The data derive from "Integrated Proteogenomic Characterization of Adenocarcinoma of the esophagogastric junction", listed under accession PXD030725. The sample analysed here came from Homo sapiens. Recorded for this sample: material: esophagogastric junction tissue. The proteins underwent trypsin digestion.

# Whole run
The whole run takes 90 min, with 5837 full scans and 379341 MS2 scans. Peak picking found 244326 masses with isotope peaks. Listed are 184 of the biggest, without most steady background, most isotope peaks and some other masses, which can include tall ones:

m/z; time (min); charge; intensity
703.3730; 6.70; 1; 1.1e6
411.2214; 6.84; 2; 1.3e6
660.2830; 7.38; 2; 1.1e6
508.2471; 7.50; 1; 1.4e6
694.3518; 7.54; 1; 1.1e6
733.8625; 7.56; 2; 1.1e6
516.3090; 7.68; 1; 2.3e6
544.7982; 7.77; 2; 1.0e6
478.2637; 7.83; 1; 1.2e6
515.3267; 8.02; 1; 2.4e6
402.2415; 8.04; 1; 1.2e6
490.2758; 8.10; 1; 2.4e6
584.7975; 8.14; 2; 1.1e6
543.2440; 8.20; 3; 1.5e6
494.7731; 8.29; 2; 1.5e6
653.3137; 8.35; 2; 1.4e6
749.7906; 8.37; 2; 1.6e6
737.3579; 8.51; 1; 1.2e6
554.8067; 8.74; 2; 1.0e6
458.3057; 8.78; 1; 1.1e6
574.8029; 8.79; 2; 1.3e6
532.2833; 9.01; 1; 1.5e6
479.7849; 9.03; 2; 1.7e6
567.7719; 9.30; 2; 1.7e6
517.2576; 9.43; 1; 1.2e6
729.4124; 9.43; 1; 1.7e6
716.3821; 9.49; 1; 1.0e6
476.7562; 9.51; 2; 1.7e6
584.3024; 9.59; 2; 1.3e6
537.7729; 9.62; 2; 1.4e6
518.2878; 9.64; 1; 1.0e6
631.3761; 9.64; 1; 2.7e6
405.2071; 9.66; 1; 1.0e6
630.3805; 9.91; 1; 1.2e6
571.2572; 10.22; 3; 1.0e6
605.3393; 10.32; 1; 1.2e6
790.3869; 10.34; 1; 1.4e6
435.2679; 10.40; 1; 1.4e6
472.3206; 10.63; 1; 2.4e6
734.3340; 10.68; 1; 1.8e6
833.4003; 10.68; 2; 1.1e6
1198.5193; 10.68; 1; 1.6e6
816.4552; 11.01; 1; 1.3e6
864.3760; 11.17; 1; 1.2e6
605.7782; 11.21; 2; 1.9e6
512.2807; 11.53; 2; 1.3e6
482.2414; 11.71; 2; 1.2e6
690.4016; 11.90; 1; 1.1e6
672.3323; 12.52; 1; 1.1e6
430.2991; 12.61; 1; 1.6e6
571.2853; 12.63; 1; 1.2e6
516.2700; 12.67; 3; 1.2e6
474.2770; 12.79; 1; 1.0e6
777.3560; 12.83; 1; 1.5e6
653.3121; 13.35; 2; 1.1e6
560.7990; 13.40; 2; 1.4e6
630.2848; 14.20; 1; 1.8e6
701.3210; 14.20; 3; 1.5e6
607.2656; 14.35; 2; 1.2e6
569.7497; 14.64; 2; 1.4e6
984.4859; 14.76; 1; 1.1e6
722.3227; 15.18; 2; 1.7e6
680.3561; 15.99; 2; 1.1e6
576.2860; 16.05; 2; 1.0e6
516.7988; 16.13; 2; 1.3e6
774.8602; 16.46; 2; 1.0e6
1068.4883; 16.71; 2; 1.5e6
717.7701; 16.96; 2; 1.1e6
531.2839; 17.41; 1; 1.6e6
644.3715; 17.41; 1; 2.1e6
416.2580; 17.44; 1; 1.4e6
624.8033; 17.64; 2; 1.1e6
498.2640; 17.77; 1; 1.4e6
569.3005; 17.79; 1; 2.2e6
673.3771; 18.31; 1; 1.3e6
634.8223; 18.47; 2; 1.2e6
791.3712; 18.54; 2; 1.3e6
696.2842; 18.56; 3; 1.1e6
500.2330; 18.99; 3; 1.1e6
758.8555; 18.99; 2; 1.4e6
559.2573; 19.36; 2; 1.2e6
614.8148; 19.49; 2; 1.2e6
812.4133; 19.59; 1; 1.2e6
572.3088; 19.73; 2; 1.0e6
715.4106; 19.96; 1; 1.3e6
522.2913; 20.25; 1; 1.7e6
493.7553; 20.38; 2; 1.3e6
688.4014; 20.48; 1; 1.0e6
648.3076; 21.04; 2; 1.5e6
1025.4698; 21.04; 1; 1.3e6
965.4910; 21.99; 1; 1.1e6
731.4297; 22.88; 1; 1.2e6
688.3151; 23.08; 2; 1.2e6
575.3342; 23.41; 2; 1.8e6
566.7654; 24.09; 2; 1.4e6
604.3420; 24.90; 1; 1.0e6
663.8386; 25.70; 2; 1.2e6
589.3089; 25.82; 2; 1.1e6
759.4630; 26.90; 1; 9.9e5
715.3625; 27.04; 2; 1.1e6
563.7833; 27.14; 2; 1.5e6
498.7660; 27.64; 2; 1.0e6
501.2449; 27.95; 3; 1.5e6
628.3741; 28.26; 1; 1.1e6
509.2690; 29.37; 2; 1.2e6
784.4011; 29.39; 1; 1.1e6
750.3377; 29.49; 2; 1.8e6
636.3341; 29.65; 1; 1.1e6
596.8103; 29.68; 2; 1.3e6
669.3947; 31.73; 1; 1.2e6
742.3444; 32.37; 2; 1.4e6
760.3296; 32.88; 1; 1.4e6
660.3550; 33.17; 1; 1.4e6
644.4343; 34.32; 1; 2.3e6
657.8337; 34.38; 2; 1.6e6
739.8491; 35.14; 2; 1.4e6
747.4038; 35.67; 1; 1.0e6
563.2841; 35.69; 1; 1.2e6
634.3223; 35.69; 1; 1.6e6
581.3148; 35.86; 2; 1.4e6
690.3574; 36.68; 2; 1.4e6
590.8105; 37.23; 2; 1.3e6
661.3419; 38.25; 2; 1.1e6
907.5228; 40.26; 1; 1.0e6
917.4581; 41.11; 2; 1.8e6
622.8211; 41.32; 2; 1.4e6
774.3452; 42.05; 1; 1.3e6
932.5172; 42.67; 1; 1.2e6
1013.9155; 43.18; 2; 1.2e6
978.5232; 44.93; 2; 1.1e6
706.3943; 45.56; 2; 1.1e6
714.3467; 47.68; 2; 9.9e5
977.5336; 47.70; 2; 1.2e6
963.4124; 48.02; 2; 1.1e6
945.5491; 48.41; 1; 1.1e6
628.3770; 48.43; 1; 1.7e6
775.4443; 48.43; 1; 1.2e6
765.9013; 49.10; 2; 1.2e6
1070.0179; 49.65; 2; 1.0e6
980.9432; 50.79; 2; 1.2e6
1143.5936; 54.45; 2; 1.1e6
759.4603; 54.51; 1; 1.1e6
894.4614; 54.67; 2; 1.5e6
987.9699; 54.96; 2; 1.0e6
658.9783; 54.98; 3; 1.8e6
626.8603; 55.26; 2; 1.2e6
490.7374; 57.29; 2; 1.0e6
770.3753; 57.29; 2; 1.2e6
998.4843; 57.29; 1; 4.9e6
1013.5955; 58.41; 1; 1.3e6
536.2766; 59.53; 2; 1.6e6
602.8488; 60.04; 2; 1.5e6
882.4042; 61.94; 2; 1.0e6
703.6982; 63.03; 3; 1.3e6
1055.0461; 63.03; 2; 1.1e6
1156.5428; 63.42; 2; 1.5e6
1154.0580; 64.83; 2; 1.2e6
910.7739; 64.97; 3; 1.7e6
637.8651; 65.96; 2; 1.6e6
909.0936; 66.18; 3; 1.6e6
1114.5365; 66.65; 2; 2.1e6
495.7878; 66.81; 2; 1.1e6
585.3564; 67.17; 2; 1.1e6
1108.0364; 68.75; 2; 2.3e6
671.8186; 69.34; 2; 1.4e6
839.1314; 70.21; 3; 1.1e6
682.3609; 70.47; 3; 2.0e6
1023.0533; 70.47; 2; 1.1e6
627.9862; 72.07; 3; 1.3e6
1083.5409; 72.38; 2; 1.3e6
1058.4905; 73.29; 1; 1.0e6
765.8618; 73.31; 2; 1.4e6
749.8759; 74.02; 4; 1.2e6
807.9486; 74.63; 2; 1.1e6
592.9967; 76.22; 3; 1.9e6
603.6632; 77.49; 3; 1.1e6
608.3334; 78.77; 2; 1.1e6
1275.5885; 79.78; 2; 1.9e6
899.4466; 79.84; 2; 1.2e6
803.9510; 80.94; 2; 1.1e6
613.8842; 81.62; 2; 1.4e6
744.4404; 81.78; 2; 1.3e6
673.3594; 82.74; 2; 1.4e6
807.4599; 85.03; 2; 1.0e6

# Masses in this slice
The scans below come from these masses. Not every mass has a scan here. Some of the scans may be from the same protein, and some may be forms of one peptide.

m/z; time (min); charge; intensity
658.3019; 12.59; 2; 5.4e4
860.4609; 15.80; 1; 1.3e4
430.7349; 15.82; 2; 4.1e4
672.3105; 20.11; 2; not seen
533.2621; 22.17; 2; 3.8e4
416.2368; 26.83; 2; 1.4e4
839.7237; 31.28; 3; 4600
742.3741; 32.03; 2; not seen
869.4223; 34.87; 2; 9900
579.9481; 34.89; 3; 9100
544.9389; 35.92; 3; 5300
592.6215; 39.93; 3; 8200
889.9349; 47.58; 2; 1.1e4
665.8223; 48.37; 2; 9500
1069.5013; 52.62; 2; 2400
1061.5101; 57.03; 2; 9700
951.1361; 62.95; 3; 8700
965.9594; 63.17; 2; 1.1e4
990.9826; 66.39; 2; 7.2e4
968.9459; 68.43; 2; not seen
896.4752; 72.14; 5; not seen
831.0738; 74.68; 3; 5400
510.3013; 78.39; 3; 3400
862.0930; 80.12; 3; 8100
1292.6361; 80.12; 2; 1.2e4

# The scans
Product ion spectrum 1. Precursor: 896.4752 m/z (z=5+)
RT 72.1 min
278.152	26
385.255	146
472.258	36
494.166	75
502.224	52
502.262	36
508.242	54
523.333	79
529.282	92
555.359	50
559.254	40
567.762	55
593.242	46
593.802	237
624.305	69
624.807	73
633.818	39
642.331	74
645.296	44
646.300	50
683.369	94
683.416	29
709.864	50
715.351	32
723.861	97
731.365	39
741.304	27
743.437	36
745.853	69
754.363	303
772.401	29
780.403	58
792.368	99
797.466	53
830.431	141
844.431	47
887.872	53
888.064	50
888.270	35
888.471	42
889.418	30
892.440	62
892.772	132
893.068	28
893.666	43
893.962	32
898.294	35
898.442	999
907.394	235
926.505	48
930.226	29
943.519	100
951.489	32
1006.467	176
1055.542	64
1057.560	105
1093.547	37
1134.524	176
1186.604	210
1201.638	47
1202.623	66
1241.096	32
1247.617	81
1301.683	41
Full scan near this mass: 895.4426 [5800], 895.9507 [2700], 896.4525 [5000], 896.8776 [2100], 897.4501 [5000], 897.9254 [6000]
Annotated peaks: nothing assigned
Sequence: no confident match
Some peaks fit a peptide that may have been co-isolated: DAFC[Carbamidomethyl]VFEQNQGLPLR (2+, m/z 897.43): 385.26 = y3; 555.36 = y5; 593.24 = b5; 683.42 = y6; 797.47 = y7; 1201.64 = y10

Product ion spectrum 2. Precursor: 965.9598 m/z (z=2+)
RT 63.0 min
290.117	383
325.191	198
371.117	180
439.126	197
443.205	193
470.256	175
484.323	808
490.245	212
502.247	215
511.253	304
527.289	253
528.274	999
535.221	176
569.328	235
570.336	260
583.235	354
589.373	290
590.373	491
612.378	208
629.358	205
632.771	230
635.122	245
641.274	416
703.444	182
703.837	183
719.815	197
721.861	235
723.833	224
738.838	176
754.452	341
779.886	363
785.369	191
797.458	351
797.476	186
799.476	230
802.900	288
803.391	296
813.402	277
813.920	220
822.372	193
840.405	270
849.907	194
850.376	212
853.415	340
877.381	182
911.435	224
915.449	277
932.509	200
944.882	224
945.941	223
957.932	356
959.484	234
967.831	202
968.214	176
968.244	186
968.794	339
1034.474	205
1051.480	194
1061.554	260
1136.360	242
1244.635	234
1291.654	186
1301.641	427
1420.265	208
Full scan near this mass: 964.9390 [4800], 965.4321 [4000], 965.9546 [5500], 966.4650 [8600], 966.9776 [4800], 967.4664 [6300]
Annotated peaks: 589.37 = y5; 932.51 = y8 +DDL; 1061.55 = y9 +E; 802.90 = y13(2+); 641.27 = b4; 799.48 = y7-H2O
Sequence: YYWQQTEDDLTVTIR
Confidence: tentative
Other contenders: nothing close

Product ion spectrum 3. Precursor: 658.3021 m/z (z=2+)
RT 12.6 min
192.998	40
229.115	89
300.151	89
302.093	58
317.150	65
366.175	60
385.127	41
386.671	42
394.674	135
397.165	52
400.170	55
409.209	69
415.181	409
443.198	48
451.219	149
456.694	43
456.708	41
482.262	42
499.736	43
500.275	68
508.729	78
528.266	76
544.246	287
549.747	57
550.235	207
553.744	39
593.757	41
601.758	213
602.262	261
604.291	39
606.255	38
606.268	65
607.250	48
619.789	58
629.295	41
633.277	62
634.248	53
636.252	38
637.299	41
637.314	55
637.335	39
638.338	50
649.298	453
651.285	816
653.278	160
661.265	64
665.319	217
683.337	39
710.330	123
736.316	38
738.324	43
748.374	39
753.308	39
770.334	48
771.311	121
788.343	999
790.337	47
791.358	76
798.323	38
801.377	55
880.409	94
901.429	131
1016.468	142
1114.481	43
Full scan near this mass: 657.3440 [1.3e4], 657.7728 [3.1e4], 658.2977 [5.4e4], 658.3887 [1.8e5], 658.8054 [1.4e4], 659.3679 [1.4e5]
Annotated peaks: 550.24 = y4; 651.29 = y5 +T; 788.34 = y6 +H; 394.67 = y6(2+); 901.43 = y7 +I; 451.22 = y7(2+); 1016.47 = y8 +D; 508.73 = y8(2+); 544.25 = y9(2+) +A; 601.76 = y10(2+) +D; 229.12 = b2 +LD; 300.15 = b3 +A; 415.18 = b4 +D; 528.27 = b5 +I; 665.32 = b6 +H; 880.41 = b8 +TN; 633.28 = y5-H2O; 634.25 = y5-NH3; 770.33 = y6-H2O; 771.31 = y6-NH3; 397.17 = b4-H2O; 649.30 = precursor-H2O(2+); 366.18 = internal-DIH; 602.26 = y10(2+)+i
Sequence: LDADIHTNTC[Carbamidomethyl]R
Confidence: confident
Other contenders: nothing close

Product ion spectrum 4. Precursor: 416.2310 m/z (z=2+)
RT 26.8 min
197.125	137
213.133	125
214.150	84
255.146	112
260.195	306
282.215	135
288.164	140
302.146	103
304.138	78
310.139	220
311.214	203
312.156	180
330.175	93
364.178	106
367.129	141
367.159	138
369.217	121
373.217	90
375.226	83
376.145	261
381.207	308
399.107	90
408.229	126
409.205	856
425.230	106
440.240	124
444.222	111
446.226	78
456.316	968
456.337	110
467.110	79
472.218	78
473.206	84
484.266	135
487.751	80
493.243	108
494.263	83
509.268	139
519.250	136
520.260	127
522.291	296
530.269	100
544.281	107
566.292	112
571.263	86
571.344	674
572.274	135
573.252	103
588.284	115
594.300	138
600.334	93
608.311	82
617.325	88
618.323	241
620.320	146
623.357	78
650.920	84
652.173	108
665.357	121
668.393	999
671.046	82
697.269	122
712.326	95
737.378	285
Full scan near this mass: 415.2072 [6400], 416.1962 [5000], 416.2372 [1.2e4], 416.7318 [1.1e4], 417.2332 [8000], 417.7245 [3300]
Annotated peaks: 260.20 = y2 +IK; 456.32 = y4 +PV; 571.34 = y5 +D; 668.39 = y6 +P; 376.15 = b3 +YPD; 473.21 = b4 +P; 572.27 = b5 +V; 310.14 = internal-PDP; 312.16 = internal-DPV; 409.21 = internal-PDPV; 522.29 = internal-PDPVI
Sequence: YPDPVIK
Confidence: confident
Other contenders: nothing close

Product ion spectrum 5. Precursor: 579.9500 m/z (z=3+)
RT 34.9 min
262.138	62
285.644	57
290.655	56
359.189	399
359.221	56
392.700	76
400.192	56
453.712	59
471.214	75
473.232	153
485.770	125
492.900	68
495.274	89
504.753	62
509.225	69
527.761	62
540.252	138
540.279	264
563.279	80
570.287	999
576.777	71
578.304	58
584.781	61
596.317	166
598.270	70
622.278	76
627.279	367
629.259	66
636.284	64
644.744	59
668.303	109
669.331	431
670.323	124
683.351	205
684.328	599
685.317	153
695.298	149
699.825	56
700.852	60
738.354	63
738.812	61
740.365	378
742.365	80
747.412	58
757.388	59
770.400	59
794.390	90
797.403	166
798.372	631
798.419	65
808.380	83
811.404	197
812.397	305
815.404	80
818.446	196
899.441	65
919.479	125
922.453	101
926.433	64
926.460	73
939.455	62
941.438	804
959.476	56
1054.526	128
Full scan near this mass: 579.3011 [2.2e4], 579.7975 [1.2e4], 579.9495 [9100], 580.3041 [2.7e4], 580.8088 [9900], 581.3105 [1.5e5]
Annotated peaks: 262.14 = y2 +DK; 359.19 = y3 +P; 473.23 = y4 +N; 570.29 = y5 +P; 285.64 = y5(2+); 684.33 = y6 +N; 797.40 = y7 +L; 926.46 = y8 +E; 495.27 = b4; 596.32 = b5 +T; 683.35 = b6 +S; 812.40 = b7 +E; 941.44 = b8 +E; 471.21 = b8(2+); 1054.53 = b9 +L; 527.76 = b9(2+); 584.78 = b10(2+) +N; 670.32 = y12-NH3(2+); 738.35 = y13-H2O(2+); 578.30 = b5-H2O; 794.39 = b7-H2O
Sequence: LMHLTSEELNPNPDK
Confidence: confident
Other contenders: nothing close

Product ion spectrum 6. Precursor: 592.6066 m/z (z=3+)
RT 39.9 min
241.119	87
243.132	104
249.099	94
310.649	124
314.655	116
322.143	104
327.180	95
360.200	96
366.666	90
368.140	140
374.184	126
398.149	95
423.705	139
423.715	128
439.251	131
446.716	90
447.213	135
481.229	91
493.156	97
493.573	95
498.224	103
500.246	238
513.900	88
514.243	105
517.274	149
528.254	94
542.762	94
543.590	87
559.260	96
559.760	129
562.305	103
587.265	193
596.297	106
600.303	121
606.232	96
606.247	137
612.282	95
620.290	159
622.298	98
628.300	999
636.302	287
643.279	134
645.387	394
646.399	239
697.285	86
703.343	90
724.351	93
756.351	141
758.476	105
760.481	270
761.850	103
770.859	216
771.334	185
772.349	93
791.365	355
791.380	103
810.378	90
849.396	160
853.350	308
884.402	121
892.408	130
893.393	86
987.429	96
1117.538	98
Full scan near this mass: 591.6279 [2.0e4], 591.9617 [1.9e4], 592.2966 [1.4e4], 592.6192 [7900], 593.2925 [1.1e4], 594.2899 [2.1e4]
Annotated peaks: 374.18 = y3 +HAF; 771.33 = y6 +EHM; 884.40 = y7 +L; 500.25 = b4; 628.30 = b5 +Q; 314.66 = b5(2+); 791.37 = b6 +Y; 892.41 = b7 +T; 446.72 = b7(2+); 636.30 = b10(2+) +LEH; 1117.54 = b9-NH3; 559.26 = b9-NH3(2+); 761.85 = b12-NH3(2+); 600.30 = a5; 398.15 = internal-EHM; 559.76 = b9-NH3(2+)+i
Sequence: LRDDQYTLEHMHAF
Confidence: confident
Other contenders: nothing close

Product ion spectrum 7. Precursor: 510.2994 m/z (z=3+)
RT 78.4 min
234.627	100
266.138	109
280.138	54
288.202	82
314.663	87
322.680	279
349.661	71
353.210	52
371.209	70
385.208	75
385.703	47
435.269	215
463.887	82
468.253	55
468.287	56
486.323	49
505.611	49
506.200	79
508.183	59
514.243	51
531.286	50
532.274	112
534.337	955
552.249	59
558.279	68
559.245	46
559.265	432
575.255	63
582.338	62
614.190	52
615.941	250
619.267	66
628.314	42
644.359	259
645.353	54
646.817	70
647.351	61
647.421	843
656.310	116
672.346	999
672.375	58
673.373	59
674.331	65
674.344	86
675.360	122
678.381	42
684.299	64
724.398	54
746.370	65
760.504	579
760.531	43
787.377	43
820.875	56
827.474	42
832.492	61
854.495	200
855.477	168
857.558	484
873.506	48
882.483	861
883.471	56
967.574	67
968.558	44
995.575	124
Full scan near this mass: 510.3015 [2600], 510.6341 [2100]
Annotated peaks: 288.20 = y2 +LR; 435.27 = y3 +F; 534.34 = y4 +V; 647.42 = y5 +I; 760.50 = y6 +L; 857.56 = y7 +P; 559.27 = b4; 280.14 = b4(2+); 672.35 = b5 +L; 385.21 = b6(2+) +P; 882.48 = b7 +L; 995.58 = b8 +I; 967.57 = a8
Sequence: LREC[Carbamidomethyl]LPLIVFLR
Confidence: confident
Other contenders: nothing close

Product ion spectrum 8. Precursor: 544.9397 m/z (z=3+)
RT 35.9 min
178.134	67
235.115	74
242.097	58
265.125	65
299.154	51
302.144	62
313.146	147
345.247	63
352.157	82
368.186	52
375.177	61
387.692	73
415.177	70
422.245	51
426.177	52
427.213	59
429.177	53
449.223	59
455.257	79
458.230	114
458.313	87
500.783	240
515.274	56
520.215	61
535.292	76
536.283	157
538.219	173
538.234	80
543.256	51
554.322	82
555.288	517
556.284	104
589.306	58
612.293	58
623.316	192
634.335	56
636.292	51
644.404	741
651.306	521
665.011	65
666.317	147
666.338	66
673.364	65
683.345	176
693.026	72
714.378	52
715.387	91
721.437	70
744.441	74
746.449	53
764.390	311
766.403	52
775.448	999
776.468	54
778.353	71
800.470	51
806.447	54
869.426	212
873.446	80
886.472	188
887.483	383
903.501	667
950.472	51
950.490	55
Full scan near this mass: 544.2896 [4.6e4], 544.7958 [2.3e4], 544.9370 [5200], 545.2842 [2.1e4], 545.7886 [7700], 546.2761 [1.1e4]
Annotated peaks: 458.23 = y4; 555.29 = y5 +P; 683.35 = y6 +Q; 869.43 = y7 +W; 352.16 = b3 +HDV; 538.22 = b5 +DA; 651.31 = b6 +L; 764.39 = b7 +L; 950.47 = b8 +W; 666.32 = y6-NH3; 520.22 = b5-H2O; 623.32 = a6
Sequence: HDVDALLWQPHSSK
Confidence: confident
Other contenders: nothing close
Apparently also in the isolation window: SPQMVSAIVR (2+, m/z 544.30): 543.26 = b5; 644.40 = y6; 775.45 = y7; 903.50 = y8

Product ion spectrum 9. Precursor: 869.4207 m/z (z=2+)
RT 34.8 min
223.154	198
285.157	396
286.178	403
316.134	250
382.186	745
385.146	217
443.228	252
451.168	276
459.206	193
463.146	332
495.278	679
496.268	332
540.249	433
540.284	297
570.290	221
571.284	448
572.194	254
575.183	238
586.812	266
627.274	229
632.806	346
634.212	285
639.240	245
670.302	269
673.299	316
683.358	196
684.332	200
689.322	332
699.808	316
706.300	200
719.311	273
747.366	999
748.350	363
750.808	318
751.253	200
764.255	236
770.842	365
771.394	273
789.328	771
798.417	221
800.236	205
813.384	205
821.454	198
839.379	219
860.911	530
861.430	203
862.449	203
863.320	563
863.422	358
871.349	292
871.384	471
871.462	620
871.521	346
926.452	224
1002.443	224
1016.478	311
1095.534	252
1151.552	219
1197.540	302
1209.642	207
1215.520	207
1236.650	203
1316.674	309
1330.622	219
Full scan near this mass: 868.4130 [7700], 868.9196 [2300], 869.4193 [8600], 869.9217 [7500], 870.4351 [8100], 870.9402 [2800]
Same neutral mass as scan 5, at another charge and at about the same time. Shared peaks include that scan's b4, b6, y5, y6 and y8.
Annotated peaks: 570.29 = y5; 684.33 = y6 +N; 926.45 = y8 +EL; 747.37 = y13(2+); 382.19 = b3 +LMH; 495.28 = b4 +L; 683.36 = b6 +TS; 1151.55 = b10-NH3; 860.91 = precursor-NH3(2+)
Sequence: LMHLTSEELNPNPDK
Confidence: confident
Other contenders: nothing close

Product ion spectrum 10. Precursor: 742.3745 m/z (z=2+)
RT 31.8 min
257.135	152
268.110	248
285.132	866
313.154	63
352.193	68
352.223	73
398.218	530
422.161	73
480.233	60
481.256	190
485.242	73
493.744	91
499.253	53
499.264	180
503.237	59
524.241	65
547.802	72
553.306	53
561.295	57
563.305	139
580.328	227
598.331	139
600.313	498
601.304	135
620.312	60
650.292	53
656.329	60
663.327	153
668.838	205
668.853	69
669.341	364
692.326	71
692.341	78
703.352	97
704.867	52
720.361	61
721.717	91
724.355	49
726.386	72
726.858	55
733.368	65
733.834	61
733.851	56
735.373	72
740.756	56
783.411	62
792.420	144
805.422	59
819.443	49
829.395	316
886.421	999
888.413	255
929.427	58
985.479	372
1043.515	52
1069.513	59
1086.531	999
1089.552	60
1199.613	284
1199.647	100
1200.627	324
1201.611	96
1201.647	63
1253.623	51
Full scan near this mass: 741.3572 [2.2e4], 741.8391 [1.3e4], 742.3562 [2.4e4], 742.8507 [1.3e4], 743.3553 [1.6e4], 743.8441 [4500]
Annotated peaks: 563.31 = y5; 692.34 = y6 +E; 829.40 = y7 +H; 886.42 = y8 +G; 985.48 = y9 +V; 1086.53 = y10 +T; 1199.61 = y11 +I; 600.31 = y11(2+); 668.84 = y12(2+) +H; 285.13 = b2 +FH; 398.22 = b3 +I; 499.26 = b4 +T; 598.33 = b5 +V; 792.42 = b7 +GH; 561.30 = b10(2+) +ETV; 1069.51 = y10-NH3; 481.26 = b4-H2O; 580.33 = b5-H2O; 257.14 = a2; 733.37 = precursor-H2O(2+); 733.85 = precursor-NH3(2+); 352.19 = internal-HIT
Sequence: FHITVGHETVMGR
Confidence: confident
Other contenders: nothing close

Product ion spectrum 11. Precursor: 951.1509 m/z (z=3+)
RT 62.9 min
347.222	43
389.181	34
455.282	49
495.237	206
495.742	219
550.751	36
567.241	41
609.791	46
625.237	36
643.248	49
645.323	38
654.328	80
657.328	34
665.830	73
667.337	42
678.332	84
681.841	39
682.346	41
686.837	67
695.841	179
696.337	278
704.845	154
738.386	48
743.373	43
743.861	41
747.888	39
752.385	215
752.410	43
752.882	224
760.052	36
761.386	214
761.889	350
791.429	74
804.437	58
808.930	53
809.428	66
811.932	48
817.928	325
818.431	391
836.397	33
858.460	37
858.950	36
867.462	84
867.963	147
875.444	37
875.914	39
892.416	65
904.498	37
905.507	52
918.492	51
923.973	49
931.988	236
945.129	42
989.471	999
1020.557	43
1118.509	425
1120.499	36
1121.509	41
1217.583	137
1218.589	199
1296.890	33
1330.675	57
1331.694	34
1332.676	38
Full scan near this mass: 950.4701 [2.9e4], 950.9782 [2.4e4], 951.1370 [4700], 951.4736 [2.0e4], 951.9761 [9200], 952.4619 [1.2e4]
Annotated peaks: 892.42 = y8; 989.47 = y9 +P; 495.24 = y9(2+); 1118.51 = y10 +E; 1217.58 = y11 +V; 1330.68 = y12 +L; 665.83 = y12(2+); 678.33 = b6; 791.43 = b7 +I; 904.50 = b8 +I; 654.33 = b12(2+); 704.85 = b13(2+) +T; 761.39 = b14(2+) +I; 817.93 = b15(2+) +L; 867.46 = b16(2+) +V; 931.99 = b17(2+) +E; 550.75 = y10-H2O(2+); 657.33 = y12-NH3(2+); 645.32 = b12-H2O(2+); 695.84 = b13-H2O(2+); 696.34 = b13-NH3(2+); 752.39 = b14-H2O(2+); 752.88 = b14-NH3(2+); 808.93 = b15-H2O(2+); 809.43 = b15-NH3(2+); 858.46 = b16-H2O(2+); 858.95 = b16-NH3(2+); 945.13 = precursor-H2O(3+); 455.28 = internal-LIID; 643.25 = internal-PGC[Carbamidomethyl]QAE; 495.74 = y9(2+)+i; 761.89 = b14(2+)+i; 818.43 = b15(2+)+i; 867.96 = b16(2+)+i; 1218.59 = y11+i
Sequence: LHGPC[Carbamidomethyl]LIIDSNSTILVEPGC[Carbamidomethyl]QAEVTK
Confidence: fairly confident
Other contenders: nothing close

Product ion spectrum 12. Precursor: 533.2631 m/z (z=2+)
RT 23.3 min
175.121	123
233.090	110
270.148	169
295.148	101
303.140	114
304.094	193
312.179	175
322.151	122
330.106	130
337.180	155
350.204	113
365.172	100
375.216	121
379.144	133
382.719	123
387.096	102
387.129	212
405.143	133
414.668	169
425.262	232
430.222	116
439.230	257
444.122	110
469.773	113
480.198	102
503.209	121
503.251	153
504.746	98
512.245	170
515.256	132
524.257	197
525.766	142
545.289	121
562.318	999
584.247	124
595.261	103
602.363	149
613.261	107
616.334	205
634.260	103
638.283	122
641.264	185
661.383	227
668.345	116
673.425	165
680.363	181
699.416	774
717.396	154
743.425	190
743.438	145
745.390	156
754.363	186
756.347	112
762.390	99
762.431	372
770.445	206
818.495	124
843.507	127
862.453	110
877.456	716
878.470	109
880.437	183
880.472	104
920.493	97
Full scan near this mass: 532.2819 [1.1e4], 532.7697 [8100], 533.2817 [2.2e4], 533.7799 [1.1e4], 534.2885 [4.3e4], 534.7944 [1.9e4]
Annotated peaks: 175.12 = y1 +R; 312.18 = y2 +H; 425.26 = y3 +I; 562.32 = y4 +H; 661.38 = y5 +V; 762.43 = y6 +T; 877.46 = y7 +D; 439.23 = y7(2+); 504.75 = y8(2+) +M; 304.09 = b3 +GMD; 405.14 = b4 +T; 641.26 = b6 +VH; 754.36 = b7 +I; 295.15 = y2-NH3; 545.29 = y4-NH3; 745.39 = y6-NH3; 430.22 = y7-H2O(2+); 387.13 = b4-H2O; 524.26 = precursor-H2O(2+)
Sequence: GMDTVHIHR
Confidence: confident
Other contenders: nothing close

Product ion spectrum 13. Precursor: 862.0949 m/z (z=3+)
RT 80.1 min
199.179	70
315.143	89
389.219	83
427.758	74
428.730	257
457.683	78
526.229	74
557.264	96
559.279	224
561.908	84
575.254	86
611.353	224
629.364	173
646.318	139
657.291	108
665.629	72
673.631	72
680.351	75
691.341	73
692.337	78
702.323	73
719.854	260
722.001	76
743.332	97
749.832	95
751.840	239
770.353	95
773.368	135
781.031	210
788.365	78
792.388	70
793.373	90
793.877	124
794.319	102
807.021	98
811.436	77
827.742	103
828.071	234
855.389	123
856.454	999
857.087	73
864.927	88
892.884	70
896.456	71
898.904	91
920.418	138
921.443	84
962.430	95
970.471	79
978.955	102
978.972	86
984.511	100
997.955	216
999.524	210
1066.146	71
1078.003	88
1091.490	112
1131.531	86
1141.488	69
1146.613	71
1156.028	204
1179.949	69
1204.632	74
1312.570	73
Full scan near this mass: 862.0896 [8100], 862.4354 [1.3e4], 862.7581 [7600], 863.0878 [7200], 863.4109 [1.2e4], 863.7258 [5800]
Annotated peaks: 559.28 = y5; 646.32 = y6 +S; 856.45 = y8 +PL; 428.73 = y8(2+); 984.51 = y9 +Q; 691.34 = y13(2+); 719.85 = y14(2+) +G; 793.37 = y15(2+) +F; 629.36 = b6; 999.52 = b9 +PC[Carbamidomethyl]I; 1146.61 = b10 +F; 315.14 = y6-NH3(2+); 921.44 = y17-NH3(2+); 611.35 = b6-H2O; 199.18 = a2; 526.23 = internal-PGENQ; 793.88 = y15(2+)+i
Sequence: LLPASFPC[Carbamidomethyl]IFGPGENQPLSPEASR
Confidence: fairly confident
Other contenders: nothing close

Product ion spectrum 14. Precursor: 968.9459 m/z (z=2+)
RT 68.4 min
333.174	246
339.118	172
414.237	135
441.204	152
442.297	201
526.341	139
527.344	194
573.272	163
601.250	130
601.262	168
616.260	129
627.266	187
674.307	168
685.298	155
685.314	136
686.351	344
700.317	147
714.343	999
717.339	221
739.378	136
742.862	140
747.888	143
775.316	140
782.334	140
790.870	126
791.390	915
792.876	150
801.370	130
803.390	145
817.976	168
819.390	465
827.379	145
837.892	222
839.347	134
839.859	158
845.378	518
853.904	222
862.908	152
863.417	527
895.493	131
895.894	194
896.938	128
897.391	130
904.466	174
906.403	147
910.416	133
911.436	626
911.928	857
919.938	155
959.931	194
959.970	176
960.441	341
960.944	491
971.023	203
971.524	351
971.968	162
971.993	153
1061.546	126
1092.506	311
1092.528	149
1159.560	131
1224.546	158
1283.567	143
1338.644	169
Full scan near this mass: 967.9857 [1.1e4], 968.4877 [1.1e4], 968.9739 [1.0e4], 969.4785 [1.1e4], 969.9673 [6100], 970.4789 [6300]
Annotated peaks: 791.39 = y6; 906.40 = y7 +D; 1092.51 = y9 +SV; 790.87 = y13(2+); 819.39 = y14(2+) +G; 862.91 = y15(2+) +S; 911.44 = y16(2+) +P; 601.26 = b6; 714.34 = b7 +L; 845.38 = b8 +M; 1283.57 = b12; 839.35 = b15(2+) +C[Carbamidomethyl]FS; 895.89 = b16(2+) +I; 853.90 = y15-H2O(2+); 827.38 = b8-H2O; 686.35 = a7; 959.93 = precursor-H2O(2+); 960.44 = precursor-NH3(2+); 960.94 = precursor-NH3(2+)+i
Sequence: DPSGPFLMSVDHC[Carbamidomethyl]FSIK
Confidence: confident
Other contenders: nothing close

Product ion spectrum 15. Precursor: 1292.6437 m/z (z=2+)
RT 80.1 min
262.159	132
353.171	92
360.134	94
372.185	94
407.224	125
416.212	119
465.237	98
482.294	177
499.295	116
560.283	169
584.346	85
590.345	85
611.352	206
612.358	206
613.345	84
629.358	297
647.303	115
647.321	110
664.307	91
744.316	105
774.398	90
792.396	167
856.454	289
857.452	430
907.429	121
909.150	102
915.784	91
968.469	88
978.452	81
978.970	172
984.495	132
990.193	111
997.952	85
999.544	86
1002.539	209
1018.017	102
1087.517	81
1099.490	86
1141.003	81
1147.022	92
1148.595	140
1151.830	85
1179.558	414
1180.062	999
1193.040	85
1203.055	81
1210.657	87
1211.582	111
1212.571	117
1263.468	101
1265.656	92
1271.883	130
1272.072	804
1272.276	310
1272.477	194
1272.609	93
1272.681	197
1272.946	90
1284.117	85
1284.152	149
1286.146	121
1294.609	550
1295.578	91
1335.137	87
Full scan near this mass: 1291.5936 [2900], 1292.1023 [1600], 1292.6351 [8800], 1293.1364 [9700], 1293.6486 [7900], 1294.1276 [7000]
The same neutral mass as scan 13, at another charge and at about the same time. Recurring here: that scan's b6, b9, y8 and y9.
Annotated peaks: 856.45 = y8; 984.50 = y9 +Q; 978.45 = y18(2+); 1179.56 = y22(2+); 482.29 = b5; 629.36 = b6 +F; 999.54 = b9 +PC[Carbamidomethyl]I; 611.35 = b6-H2O; 1284.12 = precursor-NH3(2+); 1180.06 = y22(2+)+i
Sequence: LLPASFPC[Carbamidomethyl]IFGPGENQPLSPEASR
Confidence: fairly confident
Other contenders: nothing close

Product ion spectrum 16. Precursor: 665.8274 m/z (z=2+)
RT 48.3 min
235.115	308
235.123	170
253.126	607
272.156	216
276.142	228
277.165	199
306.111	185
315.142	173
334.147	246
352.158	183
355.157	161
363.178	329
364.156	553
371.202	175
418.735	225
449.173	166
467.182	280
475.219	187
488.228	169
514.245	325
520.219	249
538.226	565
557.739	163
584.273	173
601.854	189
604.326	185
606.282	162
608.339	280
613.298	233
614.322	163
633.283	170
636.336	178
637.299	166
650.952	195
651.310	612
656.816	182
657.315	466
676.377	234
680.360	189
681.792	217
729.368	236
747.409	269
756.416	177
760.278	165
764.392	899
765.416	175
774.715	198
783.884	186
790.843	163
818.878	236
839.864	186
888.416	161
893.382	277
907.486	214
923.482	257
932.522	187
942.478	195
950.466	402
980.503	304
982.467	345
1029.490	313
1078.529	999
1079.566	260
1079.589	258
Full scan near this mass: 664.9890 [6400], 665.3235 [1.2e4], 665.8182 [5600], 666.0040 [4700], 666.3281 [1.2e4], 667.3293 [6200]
Compared with scan 8, this peptide measures about 302.16 Da lighter. Recurring here: scan 8's b3, b5, b6, b7 and b8. Moved by the same mass: scan 8's y5 to 253.13 (y2 here).
Annotated peaks: 253.13 = y2 +PH; 680.36 = y5 +LWQ; 352.16 = b3 +HDV; 467.18 = b4 +D; 538.23 = b5 +A; 651.31 = b6 +L; 764.39 = b7 +L; 950.47 = b8 +W; 1078.53 = b9 +Q; 363.18 = y3-H2O; 364.16 = y3-NH3; 334.15 = b3-H2O; 449.17 = b4-H2O; 520.22 = b5-H2O; 656.82 = precursor-H2O(2+); 657.32 = precursor-NH3(2+)
Sequence: HDVDALLWQPH
Confidence: confident
Other contenders: nothing close

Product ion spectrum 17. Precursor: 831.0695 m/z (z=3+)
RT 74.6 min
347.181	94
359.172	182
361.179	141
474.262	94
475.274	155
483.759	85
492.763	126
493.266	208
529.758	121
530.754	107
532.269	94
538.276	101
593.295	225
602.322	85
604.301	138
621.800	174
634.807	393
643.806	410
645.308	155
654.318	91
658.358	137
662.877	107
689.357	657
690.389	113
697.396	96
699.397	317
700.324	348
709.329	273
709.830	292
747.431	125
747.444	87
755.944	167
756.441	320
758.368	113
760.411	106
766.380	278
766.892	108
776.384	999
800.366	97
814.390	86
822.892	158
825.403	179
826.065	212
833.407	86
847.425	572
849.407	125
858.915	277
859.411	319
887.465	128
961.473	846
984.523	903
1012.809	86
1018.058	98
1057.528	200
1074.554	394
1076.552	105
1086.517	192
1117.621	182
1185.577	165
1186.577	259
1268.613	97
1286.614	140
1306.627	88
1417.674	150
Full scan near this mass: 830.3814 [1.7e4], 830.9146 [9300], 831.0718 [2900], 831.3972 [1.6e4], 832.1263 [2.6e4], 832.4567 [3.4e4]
Annotated peaks: 361.18 = y3 +ADR; 474.26 = y4 +L; 602.32 = y5 +Q; 689.36 = y6 +S; 776.38 = y7 +S; 847.43 = y8 +A; 961.47 = y9 +N; 1074.55 = y10 +L; 1306.63 = y12 +TM; 593.30 = b5; 1086.52 = b9; 1185.58 = b10 +V; 1286.61 = b11 +T; 643.81 = b11(2+); 1417.67 = b12 +M; 709.33 = b12(2+); 822.89 = b14(2+) +LN; 758.37 = y7-H2O; 1057.53 = y10-NH3; 645.31 = y12-NH3(2+); 849.41 = b7-NH3; 1268.61 = b11-H2O; 634.81 = b11-H2O(2+); 700.32 = b12-H2O(2+); 814.39 = b14-NH3(2+); 825.40 = precursor-NH3(3+); 359.17 = internal-MLN; 709.83 = b12(2+)+i
Sequence: VDLQHLC[Carbamidomethyl]GYVTMLNASSQLADR
Confidence: confident
Other contenders: nothing close

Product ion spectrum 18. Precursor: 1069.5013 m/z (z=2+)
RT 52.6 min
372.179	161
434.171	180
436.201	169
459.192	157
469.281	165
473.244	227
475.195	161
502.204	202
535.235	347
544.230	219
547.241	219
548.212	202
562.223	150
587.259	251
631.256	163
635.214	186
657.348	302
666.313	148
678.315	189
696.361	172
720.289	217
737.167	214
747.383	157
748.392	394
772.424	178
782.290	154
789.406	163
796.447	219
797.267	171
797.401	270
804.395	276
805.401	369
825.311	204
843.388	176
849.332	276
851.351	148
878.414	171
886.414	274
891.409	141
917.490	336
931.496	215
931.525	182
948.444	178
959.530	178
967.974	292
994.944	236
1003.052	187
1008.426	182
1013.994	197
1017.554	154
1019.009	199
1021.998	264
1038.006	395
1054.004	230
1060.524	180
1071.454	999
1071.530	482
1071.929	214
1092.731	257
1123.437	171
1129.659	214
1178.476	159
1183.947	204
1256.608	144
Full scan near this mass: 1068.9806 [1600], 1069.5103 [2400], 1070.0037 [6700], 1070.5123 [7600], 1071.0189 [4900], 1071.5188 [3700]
Annotated peaks: 747.38 = y6; 804.40 = y7 +G; 917.49 = y8 +I; 1129.66 = y10 +LV; 434.17 = b4; 562.22 = b5 +Q; 720.29 = b7 +SA; 849.33 = b8 +E; 631.26 = b6-H2O
Sequence: GM[Oxidation]QTQSAEC[Carbamidomethyl]LVIGQIAC[Carbamidomethyl]QK
Confidence: fairly confident
Other contenders: nothing close

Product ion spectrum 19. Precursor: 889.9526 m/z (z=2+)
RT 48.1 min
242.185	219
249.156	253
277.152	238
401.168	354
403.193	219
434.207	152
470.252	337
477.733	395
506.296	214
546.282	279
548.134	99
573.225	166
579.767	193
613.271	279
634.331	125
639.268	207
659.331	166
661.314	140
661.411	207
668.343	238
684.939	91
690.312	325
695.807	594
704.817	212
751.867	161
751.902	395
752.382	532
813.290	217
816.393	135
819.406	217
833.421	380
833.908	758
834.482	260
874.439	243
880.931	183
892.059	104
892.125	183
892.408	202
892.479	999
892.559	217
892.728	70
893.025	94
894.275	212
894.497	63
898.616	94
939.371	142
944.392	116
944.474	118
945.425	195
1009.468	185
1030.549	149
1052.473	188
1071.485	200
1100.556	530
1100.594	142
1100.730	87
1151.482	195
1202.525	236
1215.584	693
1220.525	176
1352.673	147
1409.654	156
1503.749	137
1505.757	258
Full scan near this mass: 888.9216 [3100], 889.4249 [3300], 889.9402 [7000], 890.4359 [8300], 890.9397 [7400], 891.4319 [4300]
Annotated peaks: 834.48 = y7; 1100.56 = y9 +HE; 1215.58 = y10 +D; 751.87 = y13(2+) +SSI; 833.42 = y14(2+) +Y; 277.15 = b2 +LY; 816.39 = b7; 945.43 = b8 +E; 1220.53 = b11 +SST; 242.19 = y2-H2O; 546.28 = b5-H2O; 661.31 = b6-H2O; 1202.53 = b11-H2O; 249.16 = a2; 880.93 = precursor-H2O(2+)
Sequence: LYSSIDHESSTWIIK
Confidence: confident
Other contenders: nothing close

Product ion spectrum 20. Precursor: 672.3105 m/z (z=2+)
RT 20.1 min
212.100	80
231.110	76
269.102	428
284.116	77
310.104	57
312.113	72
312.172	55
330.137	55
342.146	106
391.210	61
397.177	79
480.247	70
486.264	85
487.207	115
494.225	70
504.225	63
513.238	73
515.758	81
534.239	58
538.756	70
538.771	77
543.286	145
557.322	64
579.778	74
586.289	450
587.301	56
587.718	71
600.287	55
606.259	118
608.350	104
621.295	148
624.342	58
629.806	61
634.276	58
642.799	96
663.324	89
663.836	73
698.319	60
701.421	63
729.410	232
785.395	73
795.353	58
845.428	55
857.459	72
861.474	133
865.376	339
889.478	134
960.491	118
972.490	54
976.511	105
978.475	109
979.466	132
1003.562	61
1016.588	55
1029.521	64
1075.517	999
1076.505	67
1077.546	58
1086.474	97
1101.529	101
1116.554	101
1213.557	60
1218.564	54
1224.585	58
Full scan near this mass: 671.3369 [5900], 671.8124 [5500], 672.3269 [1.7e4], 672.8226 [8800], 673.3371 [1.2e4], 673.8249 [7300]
Annotated peaks: 606.26 = y5; 865.38 = y8 +TSA; 978.48 = y9 +I; 1075.52 = y10 +P; 269.10 = b2 +HM; 330.14 = y3-NH3; 979.47 = b9-H2O
Sequence: HMPITSAMQGDR
Confidence: leaning
Other contenders: nothing close

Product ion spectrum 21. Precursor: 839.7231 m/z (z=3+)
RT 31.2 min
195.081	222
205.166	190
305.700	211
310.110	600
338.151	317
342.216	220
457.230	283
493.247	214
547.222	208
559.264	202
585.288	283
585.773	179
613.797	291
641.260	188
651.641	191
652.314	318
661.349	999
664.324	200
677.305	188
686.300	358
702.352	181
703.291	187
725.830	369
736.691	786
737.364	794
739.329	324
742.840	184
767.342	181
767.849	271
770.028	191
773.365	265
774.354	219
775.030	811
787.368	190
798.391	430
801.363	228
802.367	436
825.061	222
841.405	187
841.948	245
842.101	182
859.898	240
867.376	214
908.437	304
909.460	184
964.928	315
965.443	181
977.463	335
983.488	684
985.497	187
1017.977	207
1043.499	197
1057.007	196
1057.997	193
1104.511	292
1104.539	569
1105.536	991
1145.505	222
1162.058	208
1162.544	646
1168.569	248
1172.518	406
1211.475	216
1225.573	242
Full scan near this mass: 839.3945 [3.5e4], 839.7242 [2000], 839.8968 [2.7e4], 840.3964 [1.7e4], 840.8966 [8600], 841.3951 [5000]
Annotated peaks: 661.35 = y6; 798.39 = y7 +H; 983.49 = y9 +GQ; 1168.57 = y12 +GAG; 1225.57 = y13 +G; 802.37 = y16(2+) +AC[Carbamidomethyl]F; 908.44 = y18(2+) +VL; 1104.54 = y22(2+); 736.69 = y22(3+); 1162.06 = y23(2+) +D; 775.03 = y23(3+); 310.11 = b3 +GHD; 801.36 = b8; 985.50 = b10 +LA; 493.25 = b10(2+); 1145.51 = b11 +C[Carbamidomethyl]; 739.33 = b15(2+); 767.85 = b16(2+) +G; 342.22 = y3-NH3; 195.08 = b4-H2O(2+); 547.22 = b6-H2O; 773.37 = a8
Sequence: GHDPSAHVLAC[Carbamidomethyl]FGGAGGQHAC[Carbamidomethyl]AIAR
Confidence: confident
Other contenders: nothing close

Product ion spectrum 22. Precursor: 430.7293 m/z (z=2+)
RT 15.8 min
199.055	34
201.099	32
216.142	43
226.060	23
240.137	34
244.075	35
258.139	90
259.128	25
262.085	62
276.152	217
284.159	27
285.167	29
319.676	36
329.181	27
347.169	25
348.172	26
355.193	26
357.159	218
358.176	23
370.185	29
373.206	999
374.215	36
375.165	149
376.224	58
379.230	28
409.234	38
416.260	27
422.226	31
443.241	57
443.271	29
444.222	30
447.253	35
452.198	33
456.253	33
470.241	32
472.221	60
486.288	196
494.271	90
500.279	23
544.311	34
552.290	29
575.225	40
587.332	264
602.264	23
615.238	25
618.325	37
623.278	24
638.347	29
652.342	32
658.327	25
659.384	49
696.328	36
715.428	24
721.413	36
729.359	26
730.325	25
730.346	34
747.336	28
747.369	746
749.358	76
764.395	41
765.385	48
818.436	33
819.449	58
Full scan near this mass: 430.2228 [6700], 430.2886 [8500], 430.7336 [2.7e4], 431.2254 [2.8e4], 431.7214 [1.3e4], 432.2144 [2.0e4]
Annotated peaks: 276.15 = y2 +EK; 373.21 = y3 +P; 486.29 = y4 +L; 587.33 = y5 +T; 747.37 = y6 +C[Carbamidomethyl]; 375.17 = b3 +IC[Carbamidomethyl]T; 258.14 = y2-H2O; 259.13 = y2-NH3; 355.19 = y3-H2O; 285.17 = y5-H2O(2+); 729.36 = y6-H2O; 730.35 = y6-NH3; 357.16 = b3-H2O; 470.24 = b4-H2O; 696.33 = b6-H2O; 347.17 = a3; 244.08 = internal-C[Carbamidomethyl]T-H2O; 262.09 = internal-C[Carbamidomethyl]T; 472.22 = internal-C[Carbamidomethyl]TLP
Sequence: IC[Carbamidomethyl]TLPEK
Confidence: fairly confident
Other contenders: nothing close

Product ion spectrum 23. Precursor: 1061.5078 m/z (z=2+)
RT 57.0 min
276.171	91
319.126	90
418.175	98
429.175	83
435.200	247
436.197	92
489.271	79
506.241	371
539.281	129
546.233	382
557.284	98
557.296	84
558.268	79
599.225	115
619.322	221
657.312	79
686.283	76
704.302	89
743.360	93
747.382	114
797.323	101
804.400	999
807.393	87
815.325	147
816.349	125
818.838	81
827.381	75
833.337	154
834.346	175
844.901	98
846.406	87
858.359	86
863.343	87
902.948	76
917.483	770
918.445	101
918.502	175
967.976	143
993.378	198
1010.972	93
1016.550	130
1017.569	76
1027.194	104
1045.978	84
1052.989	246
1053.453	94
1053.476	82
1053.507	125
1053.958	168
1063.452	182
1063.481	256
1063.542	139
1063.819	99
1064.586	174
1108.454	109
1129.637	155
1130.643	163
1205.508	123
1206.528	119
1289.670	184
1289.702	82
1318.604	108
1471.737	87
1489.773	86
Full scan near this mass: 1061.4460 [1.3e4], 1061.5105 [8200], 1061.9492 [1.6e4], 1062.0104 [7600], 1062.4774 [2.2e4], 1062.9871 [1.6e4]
Relative to scan 18, this peptide measures about 15.99 Da lighter. Shared peaks include scan 18's y6, y7, y8 and y10. Shifted by that mass: scan 18's b4 to 418.18, b5 to 546.23, b7 to 704.30, b8 to 833.34.
Annotated peaks: 435.20 = y3 +C[Carbamidomethyl]QK; 506.24 = y4 +A; 619.32 = y5 +I; 747.38 = y6 +Q; 804.40 = y7 +G; 917.48 = y8 +I; 1016.55 = y9 +V; 1129.64 = y10 +L; 1289.67 = y11 +C[Carbamidomethyl]; 418.18 = b4; 546.23 = b5 +Q; 704.30 = b7 +SA; 833.34 = b8 +E; 993.38 = b9 +C[Carbamidomethyl]; 1205.51 = b11 +LV; 1318.60 = b12 +I; 1471.74 = y13-H2O; 686.28 = b7-H2O; 815.33 = b8-H2O; 1052.99 = precursor-NH3(2+); 1130.64 = y10+i
Sequence: GMQTQSAEC[Carbamidomethyl]LVIGQIAC[Carbamidomethyl]QK
Confidence: confident
Other contenders: nothing close

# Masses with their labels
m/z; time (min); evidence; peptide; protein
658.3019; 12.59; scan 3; LDADIHTNTC[Carbamidomethyl]R; EEFSEC
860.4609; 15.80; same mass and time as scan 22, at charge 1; IC[Carbamidomethyl]TLPEK; FAM91A1
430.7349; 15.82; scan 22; IC[Carbamidomethyl]TLPEK; FAM91A1
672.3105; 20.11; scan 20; HMPITSAMQGDR (uncertain); EEFSEC, if the peptide is right
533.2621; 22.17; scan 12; GMDTVHIHR; OPLAH
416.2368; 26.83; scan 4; YPDPVIK; RPS4Y1
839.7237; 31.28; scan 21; GHDPSAHVLAC[Carbamidomethyl]FGGAGGQHAC[Carbamidomethyl]AIAR; OPLAH
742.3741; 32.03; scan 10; FHITVGHETVMGR; EEFSEC
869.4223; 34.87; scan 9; LMHLTSEELNPNPDK; NUDCD1
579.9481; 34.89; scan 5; LMHLTSEELNPNPDK; NUDCD1
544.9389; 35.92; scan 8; HDVDALLWQPHSSK; NUDCD1
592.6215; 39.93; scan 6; LRDDQYTLEHMHAF; NUDCD1
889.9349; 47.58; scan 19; LYSSIDHESSTWIIK; NUDCD1
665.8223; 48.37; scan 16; HDVDALLWQPH; NUDCD1
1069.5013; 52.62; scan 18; GM[Oxidation]QTQSAEC[Carbamidomethyl]LVIGQIAC[Carbamidomethyl]QK; EEFSEC
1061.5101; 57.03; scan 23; GMQTQSAEC[Carbamidomethyl]LVIGQIAC[Carbamidomethyl]QK; EEFSEC
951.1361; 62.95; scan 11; LHGPC[Carbamidomethyl]LIIDSNSTILVEPGC[Carbamidomethyl]QAEVTK; OPLAH
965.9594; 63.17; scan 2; YYWQQTEDDLTVTIR (uncertain); NUDCD1, if the peptide is right
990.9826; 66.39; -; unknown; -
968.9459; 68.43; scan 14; DPSGPFLMSVDHC[Carbamidomethyl]FSIK; EEFSEC
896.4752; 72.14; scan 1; unknown; -
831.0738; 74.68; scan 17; VDLQHLC[Carbamidomethyl]GYVTMLNASSQLADR; FAM91A1
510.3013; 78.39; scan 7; LREC[Carbamidomethyl]LPLIVFLR; RPS4Y1 (or a close relative)
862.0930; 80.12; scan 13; LLPASFPC[Carbamidomethyl]IFGPGENQPLSPEASR; OPLAH
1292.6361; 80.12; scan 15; LLPASFPC[Carbamidomethyl]IFGPGENQPLSPEASR; OPLAH

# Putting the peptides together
- Scans 3, 10, 14, 18 and 23: 4 peptides of Selenocysteine-specific elongation factor (EEFSEC, P57772). These scans cover residues 122-140, 219-235, 335-347 and 433-443 of its 596 residues. Scan 20 may belong here too.
- Scans 4 and 7: 2 peptides of Small ribosomal subunit protein eS4, Y isoform 1 (RPS4Y1, P22090). These scans cover residues 38-49 and 149-155 of its 263 residues. 1 of the peptides could also come from a close relative.
- Scans 5, 6, 8, 9, 16 and 19: 5 peptides of NudC domain-containing protein 1 (NUDCD1, Q96RS6). These scans cover residues 46-59, 325-339, 383-397 and 459-472 of its 583 residues. Scan 2 may belong here too.
- Scans 11, 12, 13, 15 and 21: 4 peptides of 5-oxoprolinase (OPLAH, O14841). These scans cover residues 401-424, 477-501, 504-512 and 688-713 of its 1288 residues.
- Scans 17 and 22: 2 peptides of Protein FAM91A1 (FAM91A1, Q658Y4). These scans cover residues 184-190 and 647-668 of its 838 residues.